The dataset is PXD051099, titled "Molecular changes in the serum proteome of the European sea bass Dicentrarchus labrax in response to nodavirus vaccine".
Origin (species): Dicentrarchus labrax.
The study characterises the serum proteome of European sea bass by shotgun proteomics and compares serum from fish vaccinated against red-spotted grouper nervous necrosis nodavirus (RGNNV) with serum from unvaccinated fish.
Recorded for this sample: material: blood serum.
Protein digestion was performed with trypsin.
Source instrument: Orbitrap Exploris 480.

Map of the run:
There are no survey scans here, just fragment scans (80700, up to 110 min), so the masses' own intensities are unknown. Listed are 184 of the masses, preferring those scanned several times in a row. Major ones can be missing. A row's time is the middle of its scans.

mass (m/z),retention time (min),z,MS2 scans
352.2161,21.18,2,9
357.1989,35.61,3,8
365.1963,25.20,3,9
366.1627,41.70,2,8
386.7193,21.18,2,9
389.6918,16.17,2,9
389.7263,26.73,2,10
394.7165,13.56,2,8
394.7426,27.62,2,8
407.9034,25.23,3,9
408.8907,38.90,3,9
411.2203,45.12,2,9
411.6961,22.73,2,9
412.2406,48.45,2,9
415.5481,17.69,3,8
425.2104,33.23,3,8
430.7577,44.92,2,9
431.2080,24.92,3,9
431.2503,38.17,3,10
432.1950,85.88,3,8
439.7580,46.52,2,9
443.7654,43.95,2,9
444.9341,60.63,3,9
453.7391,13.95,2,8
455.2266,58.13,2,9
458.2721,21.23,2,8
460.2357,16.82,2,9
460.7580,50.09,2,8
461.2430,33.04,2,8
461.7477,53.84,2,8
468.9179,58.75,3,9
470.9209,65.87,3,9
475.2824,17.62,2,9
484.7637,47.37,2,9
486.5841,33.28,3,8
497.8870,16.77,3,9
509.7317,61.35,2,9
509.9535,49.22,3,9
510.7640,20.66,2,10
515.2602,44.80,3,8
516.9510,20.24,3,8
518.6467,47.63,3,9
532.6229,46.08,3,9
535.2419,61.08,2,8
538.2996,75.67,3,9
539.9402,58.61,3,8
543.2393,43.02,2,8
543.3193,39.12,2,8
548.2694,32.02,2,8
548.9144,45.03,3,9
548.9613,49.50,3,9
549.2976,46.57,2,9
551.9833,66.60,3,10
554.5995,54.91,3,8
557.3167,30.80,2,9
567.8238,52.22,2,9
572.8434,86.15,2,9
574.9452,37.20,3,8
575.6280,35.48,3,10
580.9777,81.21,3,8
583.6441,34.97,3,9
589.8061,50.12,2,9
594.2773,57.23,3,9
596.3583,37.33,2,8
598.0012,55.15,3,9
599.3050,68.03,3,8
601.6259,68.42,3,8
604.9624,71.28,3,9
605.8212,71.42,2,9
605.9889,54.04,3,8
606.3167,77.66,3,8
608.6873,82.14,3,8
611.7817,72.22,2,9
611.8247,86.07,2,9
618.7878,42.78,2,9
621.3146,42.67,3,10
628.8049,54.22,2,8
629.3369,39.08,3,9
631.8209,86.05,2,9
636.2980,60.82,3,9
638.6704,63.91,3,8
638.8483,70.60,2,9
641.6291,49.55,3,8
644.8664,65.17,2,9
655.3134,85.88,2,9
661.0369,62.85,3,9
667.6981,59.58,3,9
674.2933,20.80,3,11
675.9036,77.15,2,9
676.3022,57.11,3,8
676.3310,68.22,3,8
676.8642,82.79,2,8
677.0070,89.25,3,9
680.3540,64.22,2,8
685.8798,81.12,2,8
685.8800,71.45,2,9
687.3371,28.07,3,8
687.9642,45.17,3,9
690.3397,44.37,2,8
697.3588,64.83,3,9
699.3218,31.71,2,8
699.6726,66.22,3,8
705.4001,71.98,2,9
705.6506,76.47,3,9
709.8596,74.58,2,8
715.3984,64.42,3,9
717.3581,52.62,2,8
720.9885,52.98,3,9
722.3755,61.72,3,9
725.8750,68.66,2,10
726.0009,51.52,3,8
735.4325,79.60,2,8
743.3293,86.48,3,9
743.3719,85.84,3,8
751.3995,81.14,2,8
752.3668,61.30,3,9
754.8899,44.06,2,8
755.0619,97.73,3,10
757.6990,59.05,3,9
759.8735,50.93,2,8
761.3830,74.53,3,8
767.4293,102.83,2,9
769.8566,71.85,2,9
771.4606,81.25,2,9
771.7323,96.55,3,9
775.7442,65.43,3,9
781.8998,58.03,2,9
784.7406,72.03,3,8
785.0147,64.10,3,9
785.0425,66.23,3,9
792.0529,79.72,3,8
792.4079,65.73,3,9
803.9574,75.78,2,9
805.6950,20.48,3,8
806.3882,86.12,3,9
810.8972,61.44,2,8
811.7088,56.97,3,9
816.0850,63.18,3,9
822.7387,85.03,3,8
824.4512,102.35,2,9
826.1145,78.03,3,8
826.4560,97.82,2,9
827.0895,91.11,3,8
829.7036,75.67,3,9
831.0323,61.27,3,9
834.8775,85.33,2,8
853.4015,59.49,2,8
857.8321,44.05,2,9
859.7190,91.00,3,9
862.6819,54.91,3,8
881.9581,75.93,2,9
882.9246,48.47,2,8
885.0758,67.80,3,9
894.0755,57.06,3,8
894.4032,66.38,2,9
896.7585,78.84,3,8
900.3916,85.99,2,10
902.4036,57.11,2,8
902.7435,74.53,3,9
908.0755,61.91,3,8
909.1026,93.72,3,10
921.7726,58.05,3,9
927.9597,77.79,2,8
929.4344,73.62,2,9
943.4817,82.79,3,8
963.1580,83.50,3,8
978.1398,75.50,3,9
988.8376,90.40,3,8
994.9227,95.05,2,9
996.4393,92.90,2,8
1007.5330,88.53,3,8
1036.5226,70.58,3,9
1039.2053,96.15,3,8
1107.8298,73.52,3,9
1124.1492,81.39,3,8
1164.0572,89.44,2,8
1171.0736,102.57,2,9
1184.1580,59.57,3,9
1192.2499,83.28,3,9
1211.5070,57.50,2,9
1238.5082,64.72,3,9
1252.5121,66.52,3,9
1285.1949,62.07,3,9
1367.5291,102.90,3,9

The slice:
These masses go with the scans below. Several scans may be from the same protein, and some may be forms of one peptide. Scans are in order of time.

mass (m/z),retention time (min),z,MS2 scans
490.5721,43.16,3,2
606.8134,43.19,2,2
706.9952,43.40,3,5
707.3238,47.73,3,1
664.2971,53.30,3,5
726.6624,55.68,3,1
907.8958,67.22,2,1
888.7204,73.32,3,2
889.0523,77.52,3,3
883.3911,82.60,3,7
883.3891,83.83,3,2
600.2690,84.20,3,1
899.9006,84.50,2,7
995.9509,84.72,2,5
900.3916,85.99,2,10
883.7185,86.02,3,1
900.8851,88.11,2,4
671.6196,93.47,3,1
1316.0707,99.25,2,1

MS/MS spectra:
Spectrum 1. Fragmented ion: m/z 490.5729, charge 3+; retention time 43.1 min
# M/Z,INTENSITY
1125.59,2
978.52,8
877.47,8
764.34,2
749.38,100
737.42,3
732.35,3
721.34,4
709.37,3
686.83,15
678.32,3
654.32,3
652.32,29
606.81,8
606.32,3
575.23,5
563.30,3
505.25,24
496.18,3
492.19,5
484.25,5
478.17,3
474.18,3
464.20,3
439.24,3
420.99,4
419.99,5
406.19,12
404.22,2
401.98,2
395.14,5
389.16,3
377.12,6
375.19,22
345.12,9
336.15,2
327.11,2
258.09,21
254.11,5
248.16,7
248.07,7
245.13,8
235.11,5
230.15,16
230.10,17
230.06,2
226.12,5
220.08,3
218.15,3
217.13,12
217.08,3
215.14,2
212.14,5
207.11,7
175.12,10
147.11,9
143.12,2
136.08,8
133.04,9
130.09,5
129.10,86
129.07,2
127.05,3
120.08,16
Identified fragments:
175.12,y1 +R
406.19,y3 +C(cam)A
505.25,y4 +V
652.32,y5 +F
749.38,y6 +P
375.19,y6++
877.47,y7 +K
439.24,y7++
978.52,y8 +T
1125.59,y9 +F
563.30,y9++
606.81,y10++ +S
686.83,y11++ +C(cam)
258.09,b2 +PC(cam)
345.12,b3 +S
492.19,b4 +F
721.34,b6 +TK
389.16,y3-NH3
732.35,y6-NH3
678.32,y11-NH3++
327.11,b3-H2O
474.18,b4-H2O
575.23,b5-H2O
230.10,a2
464.20,a4
207.11,internal SF-CO
212.14,internal TK-H2O
217.13,internal PF-CO
220.08,internal C(cam)S-CO
230.06,internal C(cam)S-H2O
230.15,internal TK
235.11,internal SF
245.13,internal PF
248.07,internal C(cam)S
336.15,internal SFT
377.12,internal C(cam)SF-H2O
395.14,internal C(cam)SF
496.18,internal C(cam)SFT
120.08,imm F
133.04,imm C(cam)
ID: PC(cam)SFTKPFVC(cam)AR, 99%
Source protein: a variant or close relative of C-type lectin domain-containing protein (LOC127363565, A0A8P4GFC2)

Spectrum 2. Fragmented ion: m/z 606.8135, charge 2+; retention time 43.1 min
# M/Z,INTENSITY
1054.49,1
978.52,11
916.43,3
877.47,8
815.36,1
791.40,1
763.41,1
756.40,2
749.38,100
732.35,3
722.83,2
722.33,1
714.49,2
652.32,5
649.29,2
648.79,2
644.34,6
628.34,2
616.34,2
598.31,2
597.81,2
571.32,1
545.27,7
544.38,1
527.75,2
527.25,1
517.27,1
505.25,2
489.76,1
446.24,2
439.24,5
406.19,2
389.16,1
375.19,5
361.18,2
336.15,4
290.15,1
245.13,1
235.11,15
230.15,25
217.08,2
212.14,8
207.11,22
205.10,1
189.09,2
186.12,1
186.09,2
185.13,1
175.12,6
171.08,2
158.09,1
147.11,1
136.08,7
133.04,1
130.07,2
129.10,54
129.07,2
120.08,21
Compared with scan 1, the neutral mass is about 257.08 Da lighter. The peaks in common include scan 1's y3, y4, y5, y6, y6++, y7, y7++ and y8. Moved by the same mass: scan 1's b4 to 235.11 (b2 here).
Identified fragments:
175.12,y1 +R
406.19,y3 +C(cam)A
505.25,y4 +V
652.32,y5 +F
749.38,y6 +P
375.19,y6++
877.47,y7 +K
439.24,y7++
978.52,y8 +T
489.76,y8++
235.11,b2 +SF
336.15,b3 +T
158.09,y1-NH3
389.16,y3-NH3
732.35,y6-NH3
446.24,b4-H2O
207.11,a2
597.81,p-H2O++
212.14,internal TK-H2O
230.15,internal TK
245.13,internal PF
120.08,imm F
133.04,imm C(cam)
598.31,p-H2O++ isotope
ID: SFTKPFVC(cam)AR, 99%
Source protein: a variant or close relative of C-type lectin domain-containing protein (LOC127363565, A0A8P4GFC2)

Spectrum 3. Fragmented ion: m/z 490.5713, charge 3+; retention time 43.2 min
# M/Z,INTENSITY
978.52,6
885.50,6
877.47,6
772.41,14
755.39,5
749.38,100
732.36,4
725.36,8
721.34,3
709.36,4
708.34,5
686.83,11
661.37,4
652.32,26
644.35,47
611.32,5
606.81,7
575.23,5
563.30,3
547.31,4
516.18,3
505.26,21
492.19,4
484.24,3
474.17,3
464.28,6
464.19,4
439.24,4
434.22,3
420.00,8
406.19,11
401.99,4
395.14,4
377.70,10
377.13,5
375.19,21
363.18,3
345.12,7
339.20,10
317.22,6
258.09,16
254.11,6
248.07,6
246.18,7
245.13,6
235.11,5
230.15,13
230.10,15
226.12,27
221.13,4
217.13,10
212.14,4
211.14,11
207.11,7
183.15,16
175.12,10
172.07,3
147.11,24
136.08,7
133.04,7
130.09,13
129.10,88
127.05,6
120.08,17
The same precursor as scan 1 and at about the same time. The peaks in common include that scan's y6, y6++, y7, y7++, y8, y9++, y10++ and y11++.
Identified fragments:
175.12,y1 +R
406.19,y3 +C(cam)A
505.26,y4 +V
652.32,y5 +F
749.38,y6 +P
375.19,y6++
877.47,y7 +K
439.24,y7++
978.52,y8 +T
563.30,y9++ +F
606.81,y10++ +S
686.83,y11++ +C(cam)
258.09,b2 +PC(cam)
345.12,b3 +S
492.19,b4 +F
721.34,b6 +TK
732.36,y6-NH3
575.23,b5-H2O
230.10,a2
464.19,a4
207.11,internal SF-CO
212.14,internal TK-H2O
217.13,internal PF-CO
230.15,internal TK
235.11,internal SF
245.13,internal PF
248.07,internal C(cam)S
377.13,internal C(cam)SF-H2O
395.14,internal C(cam)SF
120.08,imm F
133.04,imm C(cam)
ID: PC(cam)SFTKPFVC(cam)AR, 99%
Source protein: a variant or close relative of C-type lectin domain-containing protein (LOC127363565, A0A8P4GFC2)

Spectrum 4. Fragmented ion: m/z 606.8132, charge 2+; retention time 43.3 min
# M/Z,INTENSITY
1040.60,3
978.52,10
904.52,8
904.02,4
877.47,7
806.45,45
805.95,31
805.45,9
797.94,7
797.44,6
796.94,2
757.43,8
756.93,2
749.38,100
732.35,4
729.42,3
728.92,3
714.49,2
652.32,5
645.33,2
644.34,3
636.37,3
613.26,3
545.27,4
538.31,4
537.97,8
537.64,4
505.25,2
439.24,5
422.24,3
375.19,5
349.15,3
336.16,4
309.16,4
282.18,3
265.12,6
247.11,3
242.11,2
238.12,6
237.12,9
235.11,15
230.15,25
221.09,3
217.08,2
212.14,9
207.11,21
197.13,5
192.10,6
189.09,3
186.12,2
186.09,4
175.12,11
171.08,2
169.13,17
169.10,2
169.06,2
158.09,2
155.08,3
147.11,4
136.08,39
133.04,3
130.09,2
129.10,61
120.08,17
Same precursor as scan 2 and at about the same time. Shared peaks include that scan's y1, y4, y5, y6, y6++, y7, y7++ and y8.
Identified fragments:
175.12,y1 +R
505.25,y4 +VC(cam)A
652.32,y5 +F
749.38,y6 +P
375.19,y6++
877.47,y7 +K
439.24,y7++
978.52,y8 +T
235.11,b2 +SF
336.16,b3 +T
158.09,y1-NH3
732.35,y6-NH3
207.11,a2
120.08,imm F
133.04,imm C(cam)
ID: SFTKPFVC(cam)AR, 99%
Source protein: a variant or close relative of C-type lectin domain-containing protein (LOC127363565, A0A8P4GFC2)

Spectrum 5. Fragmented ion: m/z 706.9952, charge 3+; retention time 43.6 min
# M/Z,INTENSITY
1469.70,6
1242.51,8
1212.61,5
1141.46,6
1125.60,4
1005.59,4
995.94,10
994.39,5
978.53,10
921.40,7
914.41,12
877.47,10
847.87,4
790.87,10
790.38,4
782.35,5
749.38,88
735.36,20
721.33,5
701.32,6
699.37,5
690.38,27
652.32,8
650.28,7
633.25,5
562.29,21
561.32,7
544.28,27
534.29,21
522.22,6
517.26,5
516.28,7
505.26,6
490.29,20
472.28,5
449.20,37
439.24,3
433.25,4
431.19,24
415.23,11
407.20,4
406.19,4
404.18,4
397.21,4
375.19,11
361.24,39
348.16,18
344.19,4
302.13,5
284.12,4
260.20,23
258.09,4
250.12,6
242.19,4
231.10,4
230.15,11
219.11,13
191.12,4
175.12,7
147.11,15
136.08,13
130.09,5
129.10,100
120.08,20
Against scan 1, this peptide measures about 649.27 Da heavier. Shared peaks include scan 1's y4, y5, y6, y6++, y7, y7++, y8 and y9. Moved by the same mass: scan 1's b3 to 994.39 (b8 here), b4 to 1141.46 (b9 here).
Identified fragments:
175.12,y1 +R
406.19,y3 +C(cam)A
505.26,y4 +V
652.32,y5 +F
749.38,y6 +P
375.19,y6++
877.47,y7 +K
439.24,y7++
978.53,y8 +T
1125.60,y9 +F
1212.61,y10 +S
1469.70,y12 +PC(cam)
735.36,y12++
914.41,y15++ +DDQ
995.94,y16++ +Y
407.20,b3 +KYD
522.22,b4 +D
650.28,b5 +Q
994.39,b8 +PC(cam)S
1141.46,b9 +F
1242.51,b10 +T
790.38,y13-H2O++
790.87,y13-NH3++
633.25,b5-NH3
701.32,p-NH3+++
344.19,internal PFV
721.33,internal PC(cam)SFTK
120.08,imm F
136.08,imm Y
ID: KYDDQPC(cam)SFTKPFVC(cam)AR, 99%
Source protein: a variant or close relative of C-type lectin domain-containing protein (LOC127363565, A0A8P4GFC2)

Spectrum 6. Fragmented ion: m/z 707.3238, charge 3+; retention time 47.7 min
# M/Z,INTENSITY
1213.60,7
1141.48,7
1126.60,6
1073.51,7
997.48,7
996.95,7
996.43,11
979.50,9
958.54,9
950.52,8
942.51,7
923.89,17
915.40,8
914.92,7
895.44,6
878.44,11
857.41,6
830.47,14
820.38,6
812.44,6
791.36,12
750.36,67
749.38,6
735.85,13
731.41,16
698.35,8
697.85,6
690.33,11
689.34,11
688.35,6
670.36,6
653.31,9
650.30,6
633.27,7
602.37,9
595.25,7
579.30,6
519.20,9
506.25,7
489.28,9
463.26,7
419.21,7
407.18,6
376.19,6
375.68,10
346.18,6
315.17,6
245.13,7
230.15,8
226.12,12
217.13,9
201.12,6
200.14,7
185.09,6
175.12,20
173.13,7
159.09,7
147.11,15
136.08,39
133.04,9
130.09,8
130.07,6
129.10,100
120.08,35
Identified fragments: none made
ID: no peptide assigned

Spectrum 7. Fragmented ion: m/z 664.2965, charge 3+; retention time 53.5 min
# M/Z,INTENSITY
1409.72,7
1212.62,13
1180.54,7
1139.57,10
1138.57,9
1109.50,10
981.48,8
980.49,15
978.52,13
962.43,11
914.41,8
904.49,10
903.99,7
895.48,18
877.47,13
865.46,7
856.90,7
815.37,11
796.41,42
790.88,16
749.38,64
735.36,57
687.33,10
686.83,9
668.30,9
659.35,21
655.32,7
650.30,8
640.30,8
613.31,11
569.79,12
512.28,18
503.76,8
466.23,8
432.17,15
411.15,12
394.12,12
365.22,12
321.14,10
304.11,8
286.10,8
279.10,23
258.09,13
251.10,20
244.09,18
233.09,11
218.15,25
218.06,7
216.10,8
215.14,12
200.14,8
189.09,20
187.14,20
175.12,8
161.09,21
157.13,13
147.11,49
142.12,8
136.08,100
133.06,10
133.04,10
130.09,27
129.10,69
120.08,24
Compared with scan 5, the neutral mass is about 128.10 Da lighter. Shared peaks include scan 5's y1, y6, y7, y8, y10, y12++ and y15++. Shifted by that mass: that scan's b3 to 279.10 (b2 here), b4 to 394.12 (b3 here).
Identified fragments:
175.12,y1 +R
749.38,y6
877.47,y7 +K
978.52,y8 +T
1212.62,y10 +SF
686.83,y11++ +C(cam)
735.36,y12++ +P
856.90,y14++ +DQ
914.41,y15++ +D
279.10,b2 +YD
394.12,b3 +D
790.88,y13-NH3++
251.10,a2
120.08,imm F
133.04,imm C(cam)
136.08,imm Y
687.33,y11++ isotope
ID: YDDQPC(cam)SFTKPFVC(cam)AR, 99%
Source protein: a variant or close relative of C-type lectin domain-containing protein (LOC127363565, A0A8P4GFC2)

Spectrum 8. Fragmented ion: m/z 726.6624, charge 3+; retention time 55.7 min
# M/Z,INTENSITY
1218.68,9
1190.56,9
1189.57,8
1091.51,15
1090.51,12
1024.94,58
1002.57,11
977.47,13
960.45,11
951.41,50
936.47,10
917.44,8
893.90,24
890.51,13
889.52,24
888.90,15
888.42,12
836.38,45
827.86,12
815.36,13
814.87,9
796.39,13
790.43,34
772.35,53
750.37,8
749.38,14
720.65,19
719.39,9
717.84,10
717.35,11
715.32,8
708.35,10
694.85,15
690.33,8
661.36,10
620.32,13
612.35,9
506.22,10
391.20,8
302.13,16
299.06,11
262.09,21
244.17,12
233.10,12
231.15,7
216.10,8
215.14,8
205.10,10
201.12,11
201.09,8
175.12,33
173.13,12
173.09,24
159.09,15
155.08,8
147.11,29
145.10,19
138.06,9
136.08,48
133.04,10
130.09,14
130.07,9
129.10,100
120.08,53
Identified fragments:
175.12,y1 +R
749.38,y6
772.35,y12++
836.38,y13++ +Q
893.90,y14++ +D
951.41,y15++ +D
1024.94,y16++ +F
391.20,b3 +KFD
506.22,b4 +D
715.32,y11-NH3++
827.86,b13-H2O++
720.65,p-NH3+++
120.08,imm F
133.04,imm C(cam)
136.08,imm Y
ID: KFDDQPC(cam)SYMRPFVC(cam)AR at M+1, 90%
Source protein: a variant or close relative of C-type lectin domain-containing protein (LOC127363565, A0A8P4GFC2)

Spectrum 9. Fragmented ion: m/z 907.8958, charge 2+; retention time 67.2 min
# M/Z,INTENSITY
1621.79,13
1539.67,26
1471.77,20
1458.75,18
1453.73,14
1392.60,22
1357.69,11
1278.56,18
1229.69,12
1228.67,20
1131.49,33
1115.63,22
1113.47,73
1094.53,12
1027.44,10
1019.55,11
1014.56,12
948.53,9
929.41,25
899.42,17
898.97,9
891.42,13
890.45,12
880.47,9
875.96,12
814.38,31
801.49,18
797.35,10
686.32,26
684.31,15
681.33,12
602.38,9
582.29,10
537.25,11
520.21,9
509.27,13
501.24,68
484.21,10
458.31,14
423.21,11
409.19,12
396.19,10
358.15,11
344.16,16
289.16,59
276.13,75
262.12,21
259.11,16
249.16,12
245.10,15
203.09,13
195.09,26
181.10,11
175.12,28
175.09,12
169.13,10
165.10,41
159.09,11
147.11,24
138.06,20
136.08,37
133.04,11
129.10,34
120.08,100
Identified fragments:
175.12,y1 +R
289.16,y2 +N
501.24,y4 +PD
686.32,y6 +GQ
814.38,y7 +Q
929.41,y8 +D
1131.49,y9 +W(ox)
1278.56,y10 +F
1392.60,y11 +N
1539.67,y12 +F
276.13,b2 +FQ
423.21,b3 +F
537.25,b4 +N
684.31,b5 +F
484.21,y4-NH3
797.35,y7-NH3
1113.47,y9-H2O
259.11,b2-NH3
520.21,b4-NH3
262.12,internal FN
409.19,internal FNF
120.08,imm F
159.09,imm W
ID: FQFNFW(ox)DQGQPDNR, 90%
Source protein: C-type lectin domain-containing protein (LOC127363565, A0A8P4GFC2)

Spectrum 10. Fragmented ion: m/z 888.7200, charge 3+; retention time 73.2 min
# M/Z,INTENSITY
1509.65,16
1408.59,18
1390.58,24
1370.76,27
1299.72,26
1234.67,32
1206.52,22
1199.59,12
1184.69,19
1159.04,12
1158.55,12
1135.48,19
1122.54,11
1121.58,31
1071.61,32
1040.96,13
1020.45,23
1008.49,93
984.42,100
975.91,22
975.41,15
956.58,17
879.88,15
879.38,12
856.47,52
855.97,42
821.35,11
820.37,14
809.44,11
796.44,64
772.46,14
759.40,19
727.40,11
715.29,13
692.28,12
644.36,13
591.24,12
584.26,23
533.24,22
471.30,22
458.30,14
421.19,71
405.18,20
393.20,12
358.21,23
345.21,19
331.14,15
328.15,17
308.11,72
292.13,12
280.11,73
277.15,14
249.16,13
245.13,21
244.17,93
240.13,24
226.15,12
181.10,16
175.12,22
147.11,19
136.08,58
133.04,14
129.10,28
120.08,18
Identified fragments:
175.12,y1 +R
692.28,y5
820.37,y6 +K
1020.45,y8 +AE
1135.48,y9 +D
1206.52,y10 +A
984.42,y16++
1040.96,y17++ +I
308.11,b2 +C(cam)F
421.19,b3 +I
584.26,b4 +Y
975.41,y16-H2O++
975.91,y16-NH3++
133.04,a1
280.11,a2
393.20,a3
328.15,internal PTE
120.08,imm F
136.08,imm Y
ID: C(cam)FIYIPTEM(ox)TWADAEKNC(cam)QDR, 85%; C(cam)FIYIPTEMTW(ox)ADAEKNC(cam)QDR, 15%
The doubt is over which residue is modified.
Source protein: C-type lectin domain-containing protein (LOC127363565, A0A8P4GFC2)

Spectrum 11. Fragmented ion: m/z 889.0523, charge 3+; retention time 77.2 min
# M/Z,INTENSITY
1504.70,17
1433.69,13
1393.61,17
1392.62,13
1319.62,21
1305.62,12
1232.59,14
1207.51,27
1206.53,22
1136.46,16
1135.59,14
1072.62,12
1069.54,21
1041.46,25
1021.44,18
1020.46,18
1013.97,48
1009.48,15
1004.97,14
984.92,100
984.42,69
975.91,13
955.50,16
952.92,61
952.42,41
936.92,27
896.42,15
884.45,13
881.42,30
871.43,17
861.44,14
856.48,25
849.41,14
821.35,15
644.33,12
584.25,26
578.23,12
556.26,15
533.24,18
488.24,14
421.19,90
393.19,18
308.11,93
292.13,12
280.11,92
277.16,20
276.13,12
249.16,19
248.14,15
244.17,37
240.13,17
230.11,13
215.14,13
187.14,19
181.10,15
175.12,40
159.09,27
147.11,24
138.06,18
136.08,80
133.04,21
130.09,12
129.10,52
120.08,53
Compared with scan 10, the neutral mass is about 1.00 Da heavier. Shared peaks include that scan's b2, b3, b4 and y1. Shifted by that mass, divided by the ion's charge: that scan's y6 to 821.35, y8 to 1021.44, y9 to 1136.46, y10 to 1207.51, y16++ to 984.92.
Identified fragments:
175.12,y1 +R
578.23,y4 +C(cam)QD
821.35,y6 +KN(deam)
1021.44,y8 +AE
1136.46,y9 +D
1207.51,y10 +A
1393.61,y11 +W
984.92,y16++
1041.46,y17++ +I
308.11,b2 +C(cam)F
421.19,b3 +I
584.25,b4 +Y
975.91,y16-H2O++
133.04,a1
280.11,a2
393.19,a3
556.26,a4
249.16,internal IY-CO
277.16,internal IY
120.08,imm F
136.08,imm Y
159.09,imm W
ID: C(cam)FIYIPTEM(ox)TWADAEKN(deam)C(cam)QDR, 65%; C(cam)FIYIPTEMTW(ox)ADAEKN(deam)C(cam)QDR, 25%
The doubt is over which residue is modified.
Source protein: C-type lectin domain-containing protein (LOC127363565, A0A8P4GFC2)

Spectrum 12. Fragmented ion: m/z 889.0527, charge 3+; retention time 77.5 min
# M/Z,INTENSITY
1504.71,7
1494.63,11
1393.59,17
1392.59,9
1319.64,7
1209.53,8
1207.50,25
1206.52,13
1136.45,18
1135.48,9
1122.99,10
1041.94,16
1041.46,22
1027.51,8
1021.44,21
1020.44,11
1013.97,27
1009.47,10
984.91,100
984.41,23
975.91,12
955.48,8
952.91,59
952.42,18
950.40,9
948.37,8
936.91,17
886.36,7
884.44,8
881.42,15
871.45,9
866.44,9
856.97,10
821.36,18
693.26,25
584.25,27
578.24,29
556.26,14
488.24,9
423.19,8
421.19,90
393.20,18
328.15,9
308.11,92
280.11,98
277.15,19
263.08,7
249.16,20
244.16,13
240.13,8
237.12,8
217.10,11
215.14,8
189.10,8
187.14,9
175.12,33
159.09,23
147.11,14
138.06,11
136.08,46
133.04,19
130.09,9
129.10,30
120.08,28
Compared with scan 10, this peptide measures about 1.00 Da heavier. The peaks in common include scan 10's b2, b3, b4 and y1. Moved by the same mass: that scan's y5 to 693.26, y6 to 821.36, y8 to 1021.44, y9 to 1136.45, y10 to 1207.50.
Identified fragments:
175.12,y1 +R
578.24,y4 +C(cam)QD
693.26,y5 +N(deam)
821.36,y6 +K
950.40,y7 +E
1021.44,y8 +A
1136.45,y9 +D
1207.50,y10 +A
1393.59,y11 +W
1494.63,y12 +T
984.91,y16++
1041.46,y17++ +I
1122.99,y18++ +Y
308.11,b2 +C(cam)F
421.19,b3 +I
584.25,b4 +Y
952.91,y16-CH4SO++
975.91,y16-H2O++
133.04,a1
280.11,a2
393.20,a3
556.26,a4
249.16,internal IY-CO
277.15,internal IY
328.15,internal PTE
120.08,imm F
136.08,imm Y
159.09,imm W
ID: C(cam)FIYIPTEM(ox)TWADAEKN(deam)C(cam)QDR, 90%; C(cam)FIYIP(ox)TEMTWADAEKN(deam)C(cam)QDR, 5%
The doubt is over which residue is modified.
Source protein: C-type lectin domain-containing protein (LOC127363565, A0A8P4GFC2)

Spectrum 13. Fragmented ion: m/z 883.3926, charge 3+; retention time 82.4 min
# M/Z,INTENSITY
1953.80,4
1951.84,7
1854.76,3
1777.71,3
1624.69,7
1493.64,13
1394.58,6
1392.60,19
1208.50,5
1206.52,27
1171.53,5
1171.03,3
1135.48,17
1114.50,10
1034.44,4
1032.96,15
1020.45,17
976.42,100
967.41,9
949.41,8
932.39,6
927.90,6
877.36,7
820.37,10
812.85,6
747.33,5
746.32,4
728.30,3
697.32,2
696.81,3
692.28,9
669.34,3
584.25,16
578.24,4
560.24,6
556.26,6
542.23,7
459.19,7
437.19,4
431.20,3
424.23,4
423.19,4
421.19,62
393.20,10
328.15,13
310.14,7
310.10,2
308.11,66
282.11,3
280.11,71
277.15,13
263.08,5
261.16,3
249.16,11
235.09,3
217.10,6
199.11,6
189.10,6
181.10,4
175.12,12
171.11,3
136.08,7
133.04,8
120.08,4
Compared with scan 10, this peptide measures about 15.98 Da lighter. The peaks in common include scan 10's b3, b4, y1, y5, y6, y8, y9 and y10. Moved by the same mass, divided by the ion's charge: that scan's y16++ to 976.42, y17++ to 1032.96.
Identified fragments:
175.12,y1 +R
578.24,y4 +C(cam)QD
692.28,y5 +N
820.37,y6 +K
949.41,y7 +E
1020.45,y8 +A
1135.48,y9 +D
1206.52,y10 +A
1392.60,y11 +W
696.81,y11++
1493.64,y12 +T
747.33,y12++
1624.69,y13 +M
812.85,y13++
877.36,y14++ +E
1854.76,y15 +T
927.90,y15++
1951.84,y16 +P
976.42,y16++
1032.96,y17++ +I
1114.50,y18++ +Y
1171.03,y19++ +I
308.11,b2 +C(cam)F
421.19,b3 +I
584.25,b4 +Y
932.39,y7-NH3
967.41,y16-H2O++
133.04,a1
280.11,a2
393.20,a3
556.26,a4
171.11,internal PT-CO
181.10,internal PT-H2O
199.11,internal PT
249.16,internal IY-CO
261.16,internal FI
277.15,internal IY
310.14,internal PTE-H2O
328.15,internal PTE
424.23,internal FIY
459.19,internal PTEM
560.24,internal PTEMT
746.32,internal PTEMTW
120.08,imm F
136.08,imm Y
1171.53,y19++ isotope
ID: C(cam)FIYIPTEMTWADAEKNC(cam)QDR, 99%
Source protein: C-type lectin domain-containing protein (LOC127363565, A0A8P4GFC2)

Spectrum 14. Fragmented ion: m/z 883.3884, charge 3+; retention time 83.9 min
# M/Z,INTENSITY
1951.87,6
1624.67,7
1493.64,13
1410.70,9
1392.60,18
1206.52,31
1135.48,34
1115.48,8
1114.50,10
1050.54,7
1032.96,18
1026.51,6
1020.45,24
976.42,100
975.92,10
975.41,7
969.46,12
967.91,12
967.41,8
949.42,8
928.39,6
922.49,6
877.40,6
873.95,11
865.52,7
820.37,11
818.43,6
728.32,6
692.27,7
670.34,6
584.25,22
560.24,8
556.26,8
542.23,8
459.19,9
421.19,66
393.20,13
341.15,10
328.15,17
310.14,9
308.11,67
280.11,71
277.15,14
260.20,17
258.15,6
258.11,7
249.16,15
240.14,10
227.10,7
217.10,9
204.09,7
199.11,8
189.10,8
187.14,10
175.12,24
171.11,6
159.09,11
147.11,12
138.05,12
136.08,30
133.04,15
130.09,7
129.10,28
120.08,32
The same precursor as scan 13, but 2 min later. The peaks in common include scan 13's y7, y8, y9, y10, y11, y12, y16++ and y17++.
Identified fragments:
175.12,y1 +R
692.27,y5
820.37,y6 +K
949.42,y7 +E
1020.45,y8 +A
1135.48,y9 +D
1206.52,y10 +A
1392.60,y11 +W
1493.64,y12 +T
976.42,y16++
1032.96,y17++ +I
308.11,b2 +C(cam)F
421.19,b3 +I
584.25,b4 +Y
967.41,y16-H2O++
967.91,y16-NH3++
133.04,a1
280.11,a2
393.20,a3
556.26,a4
171.11,internal PT-CO
199.11,internal PT
249.16,internal IY-CO
258.11,internal ADA
277.15,internal IY
310.14,internal PTE-H2O
328.15,internal PTE
459.19,internal PTEM
560.24,internal PTEMT
120.08,imm F
136.08,imm Y
159.09,imm W
ID: C(cam)FIYIPTEMTWADAEKNC(cam)QDR, 99%
Source protein: C-type lectin domain-containing protein (LOC127363565, A0A8P4GFC2)

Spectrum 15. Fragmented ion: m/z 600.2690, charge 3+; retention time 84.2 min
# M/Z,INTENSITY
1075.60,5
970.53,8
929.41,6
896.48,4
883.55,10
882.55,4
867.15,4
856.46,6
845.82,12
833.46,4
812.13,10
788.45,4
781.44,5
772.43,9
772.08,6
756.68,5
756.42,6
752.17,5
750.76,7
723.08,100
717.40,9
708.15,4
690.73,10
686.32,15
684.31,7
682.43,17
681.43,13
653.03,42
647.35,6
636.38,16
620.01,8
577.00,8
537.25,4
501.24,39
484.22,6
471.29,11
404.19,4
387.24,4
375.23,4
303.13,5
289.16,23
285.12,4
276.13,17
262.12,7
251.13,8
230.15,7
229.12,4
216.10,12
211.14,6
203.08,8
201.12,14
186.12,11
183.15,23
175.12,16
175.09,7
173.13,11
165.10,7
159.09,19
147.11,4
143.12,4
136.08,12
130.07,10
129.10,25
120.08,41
Compared with scan 9, the neutral mass is about 15.99 Da lighter. Shared peaks include scan 9's b2, b4, b5, y1, y2, y4, y6 and y8.
Identified fragments:
175.12,y1 +R
289.16,y2 +N
404.19,y3 +D
501.24,y4 +P
251.13,y4++
686.32,y6 +GQ
929.41,y8 +DQ
276.13,b2 +FQ
537.25,b4 +FN
684.31,b5 +F
484.22,y4-NH3
120.08,imm F
159.09,imm W
ID: FQFNFWDQGQPDNR, 99%
Source protein: C-type lectin domain-containing protein (LOC127363565, A0A8P4GFC2)

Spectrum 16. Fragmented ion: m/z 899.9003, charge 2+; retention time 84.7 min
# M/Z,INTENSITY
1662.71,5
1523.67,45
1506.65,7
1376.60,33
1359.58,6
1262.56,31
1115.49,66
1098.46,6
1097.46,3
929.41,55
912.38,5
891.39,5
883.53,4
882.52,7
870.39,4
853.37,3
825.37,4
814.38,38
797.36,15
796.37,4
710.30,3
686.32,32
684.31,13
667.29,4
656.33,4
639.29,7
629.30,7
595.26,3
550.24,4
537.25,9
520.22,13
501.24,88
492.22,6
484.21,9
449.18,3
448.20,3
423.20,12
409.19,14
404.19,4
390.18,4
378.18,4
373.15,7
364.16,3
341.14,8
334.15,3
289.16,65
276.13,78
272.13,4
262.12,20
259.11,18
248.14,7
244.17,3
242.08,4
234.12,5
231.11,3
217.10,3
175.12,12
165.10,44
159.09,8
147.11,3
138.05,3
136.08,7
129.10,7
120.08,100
Same neutral mass as scan 15, in a different charge state and at about the same time. The peaks in common include that scan's b4, b5, y1, y2, y3, y4, y6 and y8.
Identified fragments:
175.12,y1 +R
289.16,y2 +N
404.19,y3 +D
501.24,y4 +P
629.30,y5 +Q
686.32,y6 +G
814.38,y7 +Q
929.41,y8 +D
1115.49,y9 +W
1262.56,y10 +F
1376.60,y11 +N
1523.67,y12 +F
276.13,b2 +FQ
423.20,b3 +F
537.25,b4 +N
684.31,b5 +F
870.39,b6 +W
272.13,y2-NH3
484.21,y4-NH3
796.37,y7-H2O
797.36,y7-NH3
912.38,y8-NH3
1098.46,y9-NH3
1359.58,y11-NH3
259.11,b2-NH3
520.22,b4-NH3
667.29,b5-NH3
853.37,b6-NH3
248.14,a2
891.39,p-NH3++
234.12,internal FN-CO
262.12,internal FN
334.15,internal FW
341.14,internal QPD
390.18,internal QFN
409.19,internal FNF
448.20,internal NFW
449.18,internal FWD
595.26,internal FNFW
120.08,imm F
159.09,imm W
ID: FQFNFWDQGQPDNR, 99%
Source protein: C-type lectin domain-containing protein (LOC127363565, A0A8P4GFC2)

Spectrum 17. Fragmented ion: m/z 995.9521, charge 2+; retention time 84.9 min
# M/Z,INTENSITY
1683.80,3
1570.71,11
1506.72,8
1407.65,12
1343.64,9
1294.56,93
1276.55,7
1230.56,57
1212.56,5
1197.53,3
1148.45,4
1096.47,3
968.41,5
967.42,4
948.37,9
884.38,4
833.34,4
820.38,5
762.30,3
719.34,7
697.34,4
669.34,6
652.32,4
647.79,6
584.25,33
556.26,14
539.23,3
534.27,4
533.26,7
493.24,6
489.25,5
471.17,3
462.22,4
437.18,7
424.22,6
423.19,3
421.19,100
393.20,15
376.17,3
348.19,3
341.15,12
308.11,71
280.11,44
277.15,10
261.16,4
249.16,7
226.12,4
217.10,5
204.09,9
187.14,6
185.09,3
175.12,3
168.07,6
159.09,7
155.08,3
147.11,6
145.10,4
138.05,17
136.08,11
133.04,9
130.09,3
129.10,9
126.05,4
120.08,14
Relative to scan 10, the neutral mass is about 673.25 Da lighter. Shared peaks include scan 10's b2, b3 and b4. Moved by the same mass, divided by the ion's charge: scan 10's y6 to 147.11 (y1 here), y9 to 462.22 (y4 here), y16++ to 647.79 (y11++ here).
Identified fragments:
147.11,y1 +K
462.22,y4 +DAE
533.26,y5 +A
719.34,y6 +W
820.38,y7 +T
967.42,y8 +M(ox)
1096.47,y9 +E
1294.56,y11 +PT
647.79,y11++
1407.65,y12 +I
1570.71,y13 +Y
1683.80,y14 +I
308.11,b2 +C(cam)F
421.19,b3 +I
584.25,b4 +Y
697.34,b5 +I
129.10,y1-H2O
130.09,y1-NH3
1230.56,y11-CH4SO
1276.55,y11-H2O
1343.64,y12-CH4SO
1506.72,y13-CH4SO
133.04,a1
280.11,a2
393.20,a3
556.26,a4
669.34,a5
249.16,internal IY-CO
261.16,internal FI
277.15,internal IY
424.22,internal FIY
120.08,imm F
136.08,imm Y
159.09,imm W
ID: C(cam)FIYIPTEM(ox)TWADAEK, 99%
Source protein: C-type lectin domain-containing protein (LOC127363565, A0A8P4GFC2)

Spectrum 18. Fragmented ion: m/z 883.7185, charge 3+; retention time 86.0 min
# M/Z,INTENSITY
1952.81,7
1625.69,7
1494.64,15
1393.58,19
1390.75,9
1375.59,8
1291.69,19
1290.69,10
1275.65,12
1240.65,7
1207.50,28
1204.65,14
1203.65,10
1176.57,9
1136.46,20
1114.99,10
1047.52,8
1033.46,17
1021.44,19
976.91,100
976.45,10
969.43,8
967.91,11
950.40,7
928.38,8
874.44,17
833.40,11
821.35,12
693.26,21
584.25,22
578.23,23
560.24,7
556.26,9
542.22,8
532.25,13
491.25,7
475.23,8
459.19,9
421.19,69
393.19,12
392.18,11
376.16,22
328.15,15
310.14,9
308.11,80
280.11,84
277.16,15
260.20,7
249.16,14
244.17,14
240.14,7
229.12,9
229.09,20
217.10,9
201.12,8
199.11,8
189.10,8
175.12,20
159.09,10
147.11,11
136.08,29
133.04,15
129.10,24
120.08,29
Compared with scan 13, this peptide measures about 0.98 Da heavier. The peaks in common include that scan's b2, b3, b4, y1 and y4. Shifted by that mass: scan 13's y5 to 693.26, y6 to 821.35, y7 to 950.40, y8 to 1021.44, y9 to 1136.46.
Identified fragments:
175.12,y1 +R
578.23,y4 +C(cam)QD
693.26,y5 +N(deam)
821.35,y6 +K
950.40,y7 +E
1021.44,y8 +A
1136.46,y9 +D
1207.50,y10 +A
1393.58,y11 +W
1494.64,y12 +T
928.38,y15++ +TEM
1952.81,y16 +P
976.91,y16++
1033.46,y17++ +I
1114.99,y18++ +Y
308.11,b2 +C(cam)F
421.19,b3 +I
584.25,b4 +Y
967.91,y16-H2O++
133.04,a1
280.11,a2
393.19,a3
556.26,a4
199.11,internal PT
249.16,internal IY-CO
277.16,internal IY
310.14,internal PTE-H2O
328.15,internal PTE
459.19,internal PTEM
560.24,internal PTEMT
120.08,imm F
136.08,imm Y
159.09,imm W
ID: C(cam)FIYIPTEMTWADAEKN(deam)C(cam)QDR, 98%
Source protein: C-type lectin domain-containing protein (LOC127363565, A0A8P4GFC2)

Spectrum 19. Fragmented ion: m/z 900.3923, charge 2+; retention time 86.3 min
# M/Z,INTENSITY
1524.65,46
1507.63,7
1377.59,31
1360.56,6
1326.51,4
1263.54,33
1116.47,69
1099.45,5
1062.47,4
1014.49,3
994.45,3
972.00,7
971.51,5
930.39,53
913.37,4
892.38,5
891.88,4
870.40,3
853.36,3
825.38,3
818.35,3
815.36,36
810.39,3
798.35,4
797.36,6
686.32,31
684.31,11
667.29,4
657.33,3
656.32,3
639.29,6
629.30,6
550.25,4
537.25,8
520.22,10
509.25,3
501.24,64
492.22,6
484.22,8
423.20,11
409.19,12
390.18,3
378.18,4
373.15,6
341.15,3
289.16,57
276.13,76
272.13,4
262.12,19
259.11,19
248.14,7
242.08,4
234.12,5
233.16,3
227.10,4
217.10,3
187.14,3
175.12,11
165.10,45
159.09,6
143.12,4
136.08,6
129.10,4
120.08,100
Identified fragments:
175.12,y1 +R
289.16,y2 +N
501.24,y4 +PD
629.30,y5 +Q
686.32,y6 +G
815.36,y7 +E
930.39,y8 +D
1116.47,y9 +W
1263.54,y10 +F
1377.59,y11 +N
1524.65,y12 +F
276.13,b2 +FQ
423.20,b3 +F
537.25,b4 +N
684.31,b5 +F
870.40,b6 +W
272.13,y2-NH3
484.22,y4-NH3
797.36,y7-H2O
913.37,y8-NH3
1099.45,y9-NH3
1360.56,y11-NH3
1507.63,y12-NH3
818.35,y13-NH3++
259.11,b2-NH3
520.22,b4-NH3
667.29,b5-NH3
853.36,b6-NH3
248.14,a2
509.25,a4
656.32,a5
891.88,p-NH3++
234.12,internal FN-CO
262.12,internal FN
341.15,internal QPD
390.18,internal QFN
409.19,internal FNF
120.08,imm F
159.09,imm W
892.38,p-NH3++ isotope
ID: FQFNFWDEGQPDNR, 99%
Source protein: C-type lectin domain-containing protein (LOC127363565, A0A8P4GFC2) (or a close relative)

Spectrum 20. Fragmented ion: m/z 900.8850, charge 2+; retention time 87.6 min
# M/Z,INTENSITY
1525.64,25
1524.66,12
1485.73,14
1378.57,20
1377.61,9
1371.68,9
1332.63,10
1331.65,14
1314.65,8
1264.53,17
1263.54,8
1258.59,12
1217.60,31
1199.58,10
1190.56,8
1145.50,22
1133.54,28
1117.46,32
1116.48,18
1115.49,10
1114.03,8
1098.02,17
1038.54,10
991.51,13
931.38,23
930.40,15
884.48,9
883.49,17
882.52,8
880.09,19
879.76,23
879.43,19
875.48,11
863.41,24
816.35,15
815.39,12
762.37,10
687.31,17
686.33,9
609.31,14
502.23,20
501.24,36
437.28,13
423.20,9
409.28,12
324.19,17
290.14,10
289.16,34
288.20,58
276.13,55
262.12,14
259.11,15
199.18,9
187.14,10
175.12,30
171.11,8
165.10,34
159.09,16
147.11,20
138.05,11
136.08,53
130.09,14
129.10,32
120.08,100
Compared with scan 19, this peptide measures about 0.99 Da heavier. Recurring here: scan 19's b2, b3, y1, y2 and y4. Moved by the same mass: that scan's y6 to 687.31, y7 to 816.35, y8 to 931.38, y9 to 1117.46, y10 to 1264.53.
Identified fragments:
175.12,y1 +R
289.16,y2 +N
501.24,y4 +PD
687.31,y6 +GQ(deam)
816.35,y7 +E
931.38,y8 +D
1117.46,y9 +W
1264.53,y10 +F
1378.57,y11 +N
1525.64,y12 +F
276.13,b2 +FQ
423.20,b3 +F
259.11,b2-NH3
120.08,imm F
159.09,imm W
ID: FQFNFWDEGQ(deam)PDNR, 90%
Source protein: C-type lectin domain-containing protein (LOC127363565, A0A8P4GFC2) (or a close relative)

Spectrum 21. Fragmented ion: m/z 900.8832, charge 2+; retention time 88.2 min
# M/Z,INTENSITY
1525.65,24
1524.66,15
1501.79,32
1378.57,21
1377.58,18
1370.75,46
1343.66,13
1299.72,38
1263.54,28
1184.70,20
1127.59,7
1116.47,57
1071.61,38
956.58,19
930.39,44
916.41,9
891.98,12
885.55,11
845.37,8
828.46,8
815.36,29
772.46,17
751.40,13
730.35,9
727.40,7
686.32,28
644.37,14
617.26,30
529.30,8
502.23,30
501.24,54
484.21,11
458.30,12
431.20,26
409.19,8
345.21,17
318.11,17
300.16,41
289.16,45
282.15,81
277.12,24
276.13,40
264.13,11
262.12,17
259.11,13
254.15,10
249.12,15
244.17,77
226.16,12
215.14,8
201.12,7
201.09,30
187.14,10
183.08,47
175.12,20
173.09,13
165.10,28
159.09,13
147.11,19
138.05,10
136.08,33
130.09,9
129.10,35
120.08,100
Same precursor as scan 20. A modification may sit on another residue here, which would move the fragments between the two sites. Shared peaks include that scan's b2, y1, y2, y4, y11 and y12.
Identified fragments:
175.12,y1 +R
289.16,y2 +N
501.24,y4 +PD
686.32,y6 +GQ
815.36,y7 +E
930.39,y8 +D
1116.47,y9 +W
1263.54,y10 +F
1378.57,y11 +N(deam)
1525.65,y12 +F
276.13,b2 +FQ
484.21,y4-NH3
259.11,b2-NH3
120.08,imm F
159.09,imm W
ID: FQFN(deam)FWDEGQPDNR, 95%
Source protein: C-type lectin domain-containing protein (LOC127363565, A0A8P4GFC2) (or a close relative)

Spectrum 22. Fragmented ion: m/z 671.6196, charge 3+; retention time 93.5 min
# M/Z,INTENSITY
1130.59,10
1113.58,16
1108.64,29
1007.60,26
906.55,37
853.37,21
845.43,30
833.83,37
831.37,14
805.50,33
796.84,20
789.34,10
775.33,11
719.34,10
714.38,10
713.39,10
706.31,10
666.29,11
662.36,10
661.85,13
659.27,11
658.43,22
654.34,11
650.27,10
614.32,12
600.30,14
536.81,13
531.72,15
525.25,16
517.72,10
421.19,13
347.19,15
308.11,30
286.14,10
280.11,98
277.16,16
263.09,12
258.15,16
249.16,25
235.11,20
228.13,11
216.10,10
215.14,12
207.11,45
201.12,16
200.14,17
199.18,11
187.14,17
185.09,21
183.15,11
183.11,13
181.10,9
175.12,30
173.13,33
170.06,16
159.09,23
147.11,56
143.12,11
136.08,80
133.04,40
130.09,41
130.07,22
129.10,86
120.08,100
Identified fragments:
147.11,y1 +K
347.19,y3 +AE
719.34,y6 +WAD
796.84,y13++
853.37,y14++ +I
308.11,b2 +C(cam)F
421.19,b3 +I
129.10,y1-H2O
130.09,y1-NH3
258.15,y2-H2O
706.31,y12-H2O++
133.04,a1
280.11,a2
120.08,imm F
136.08,imm Y
159.09,imm W
ID: C(cam)FIYIPTEMTWADAEK, carrying a calcium ion in place of two protons (+37.947 Da) at an undetermined site, 40%
Source protein: C-type lectin domain-containing protein (LOC127363565, A0A8P4GFC2), if the peptide is right

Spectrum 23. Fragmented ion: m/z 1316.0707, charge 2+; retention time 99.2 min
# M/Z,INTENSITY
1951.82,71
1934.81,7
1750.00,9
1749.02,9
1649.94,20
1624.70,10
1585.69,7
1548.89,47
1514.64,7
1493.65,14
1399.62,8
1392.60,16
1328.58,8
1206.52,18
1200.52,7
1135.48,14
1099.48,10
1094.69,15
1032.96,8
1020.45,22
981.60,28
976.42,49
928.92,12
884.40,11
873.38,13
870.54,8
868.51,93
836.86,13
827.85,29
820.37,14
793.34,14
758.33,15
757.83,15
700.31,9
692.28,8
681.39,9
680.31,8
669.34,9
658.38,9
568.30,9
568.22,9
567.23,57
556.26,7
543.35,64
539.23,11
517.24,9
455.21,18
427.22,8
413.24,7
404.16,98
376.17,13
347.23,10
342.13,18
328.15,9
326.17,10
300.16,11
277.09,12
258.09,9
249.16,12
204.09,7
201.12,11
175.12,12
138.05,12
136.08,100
Compared with scan 14, this peptide measures about 17.02 Da lighter. The peaks in common include that scan's y6, y8, y9, y10, y11, y12, y16++ and y17++. Moved by the same mass: that scan's b3 to 404.16, b4 to 567.23.
Identified fragments:
175.12,y1 +R
692.28,y5
820.37,y6 +K
1020.45,y8 +AE
1135.48,y9 +D
1206.52,y10 +A
1392.60,y11 +W
1493.65,y12 +T
1624.70,y13 +M
1951.82,y16 +PTE
976.42,y16++
1032.96,y17++ +I
404.16,b3 +C(pyrocam)FI
567.23,b4 +Y
680.31,b5 +I
1934.81,y16-NH3
376.17,a3
539.23,a4
328.15,internal PTE
136.08,imm Y
ID: C(pyrocam)FIYIPTEMTWADAEKNC(cam)QDR, 70%
Source protein: C-type lectin domain-containing protein (LOC127363565, A0A8P4GFC2), if the peptide is right

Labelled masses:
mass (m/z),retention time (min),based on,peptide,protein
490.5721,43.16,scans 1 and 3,PC(cam)SFTKPFVC(cam)AR,a variant or close relative of C-type lectin domain-containing protein (A0A8P4GFC2)
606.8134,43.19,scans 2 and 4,SFTKPFVC(cam)AR,a variant or close relative of C-type lectin domain-containing protein (A0A8P4GFC2)
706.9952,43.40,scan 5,KYDDQPC(cam)SFTKPFVC(cam)AR,a variant or close relative of C-type lectin domain-containing protein (A0A8P4GFC2)
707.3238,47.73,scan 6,no label,-
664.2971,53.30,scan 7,YDDQPC(cam)SFTKPFVC(cam)AR,a variant or close relative of C-type lectin domain-containing protein (A0A8P4GFC2)
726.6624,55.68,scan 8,KFDDQPC(cam)SYMRPFVC(cam)AR at M+1,a variant or close relative of C-type lectin domain-containing protein (A0A8P4GFC2)
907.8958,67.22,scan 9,FQFNFW(ox)DQGQPDNR,C-type lectin domain-containing protein (A0A8P4GFC2)
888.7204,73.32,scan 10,C(cam)FIYIPTEM(ox)TWADAEKNC(cam)QDR (site uncertain),C-type lectin domain-containing protein (A0A8P4GFC2)
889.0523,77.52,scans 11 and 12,C(cam)FIYIPTEM(ox)TWADAEKN(deam)C(cam)QDR (site uncertain),C-type lectin domain-containing protein (A0A8P4GFC2)
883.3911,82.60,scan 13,C(cam)FIYIPTEMTWADAEKNC(cam)QDR,C-type lectin domain-containing protein (A0A8P4GFC2)
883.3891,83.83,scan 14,C(cam)FIYIPTEMTWADAEKNC(cam)QDR,C-type lectin domain-containing protein (A0A8P4GFC2)
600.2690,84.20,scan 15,FQFNFWDQGQPDNR,C-type lectin domain-containing protein (A0A8P4GFC2)
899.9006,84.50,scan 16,FQFNFWDQGQPDNR,C-type lectin domain-containing protein (A0A8P4GFC2)
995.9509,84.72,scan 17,C(cam)FIYIPTEM(ox)TWADAEK,C-type lectin domain-containing protein (A0A8P4GFC2)
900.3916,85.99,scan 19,FQFNFWDEGQPDNR,C-type lectin domain-containing protein (A0A8P4GFC2) (or a close relative)
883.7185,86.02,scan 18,C(cam)FIYIPTEMTWADAEKN(deam)C(cam)QDR,C-type lectin domain-containing protein (A0A8P4GFC2)
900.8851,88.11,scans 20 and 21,FQFN(deam)FWDEGQPDNR,C-type lectin domain-containing protein (A0A8P4GFC2) (or a close relative)
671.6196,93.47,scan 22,C(cam)FIYIPTEMTWADAEK + a calcium ion in place of two protons (+37.947 Da) (site open) (only a guess),"C-type lectin domain-containing protein (A0A8P4GFC2), if the peptide is right"
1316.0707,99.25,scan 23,C(pyrocam)FIYIPTEMTWADAEKNC(cam)QDR (uncertain),"C-type lectin domain-containing protein (A0A8P4GFC2), if the peptide is right"

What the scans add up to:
- Scans 1, 2, 3, 4, 5, 7, 8, 9, 10, 11, 12, 13, 14, 15, 16, 17, 18, 19, 20 and 21: 9 peptides of C-type lectin domain-containing protein (LOC127363565, A0A8P4GFC2) or of its close relatives. Scans 22 and 23 may belong here too.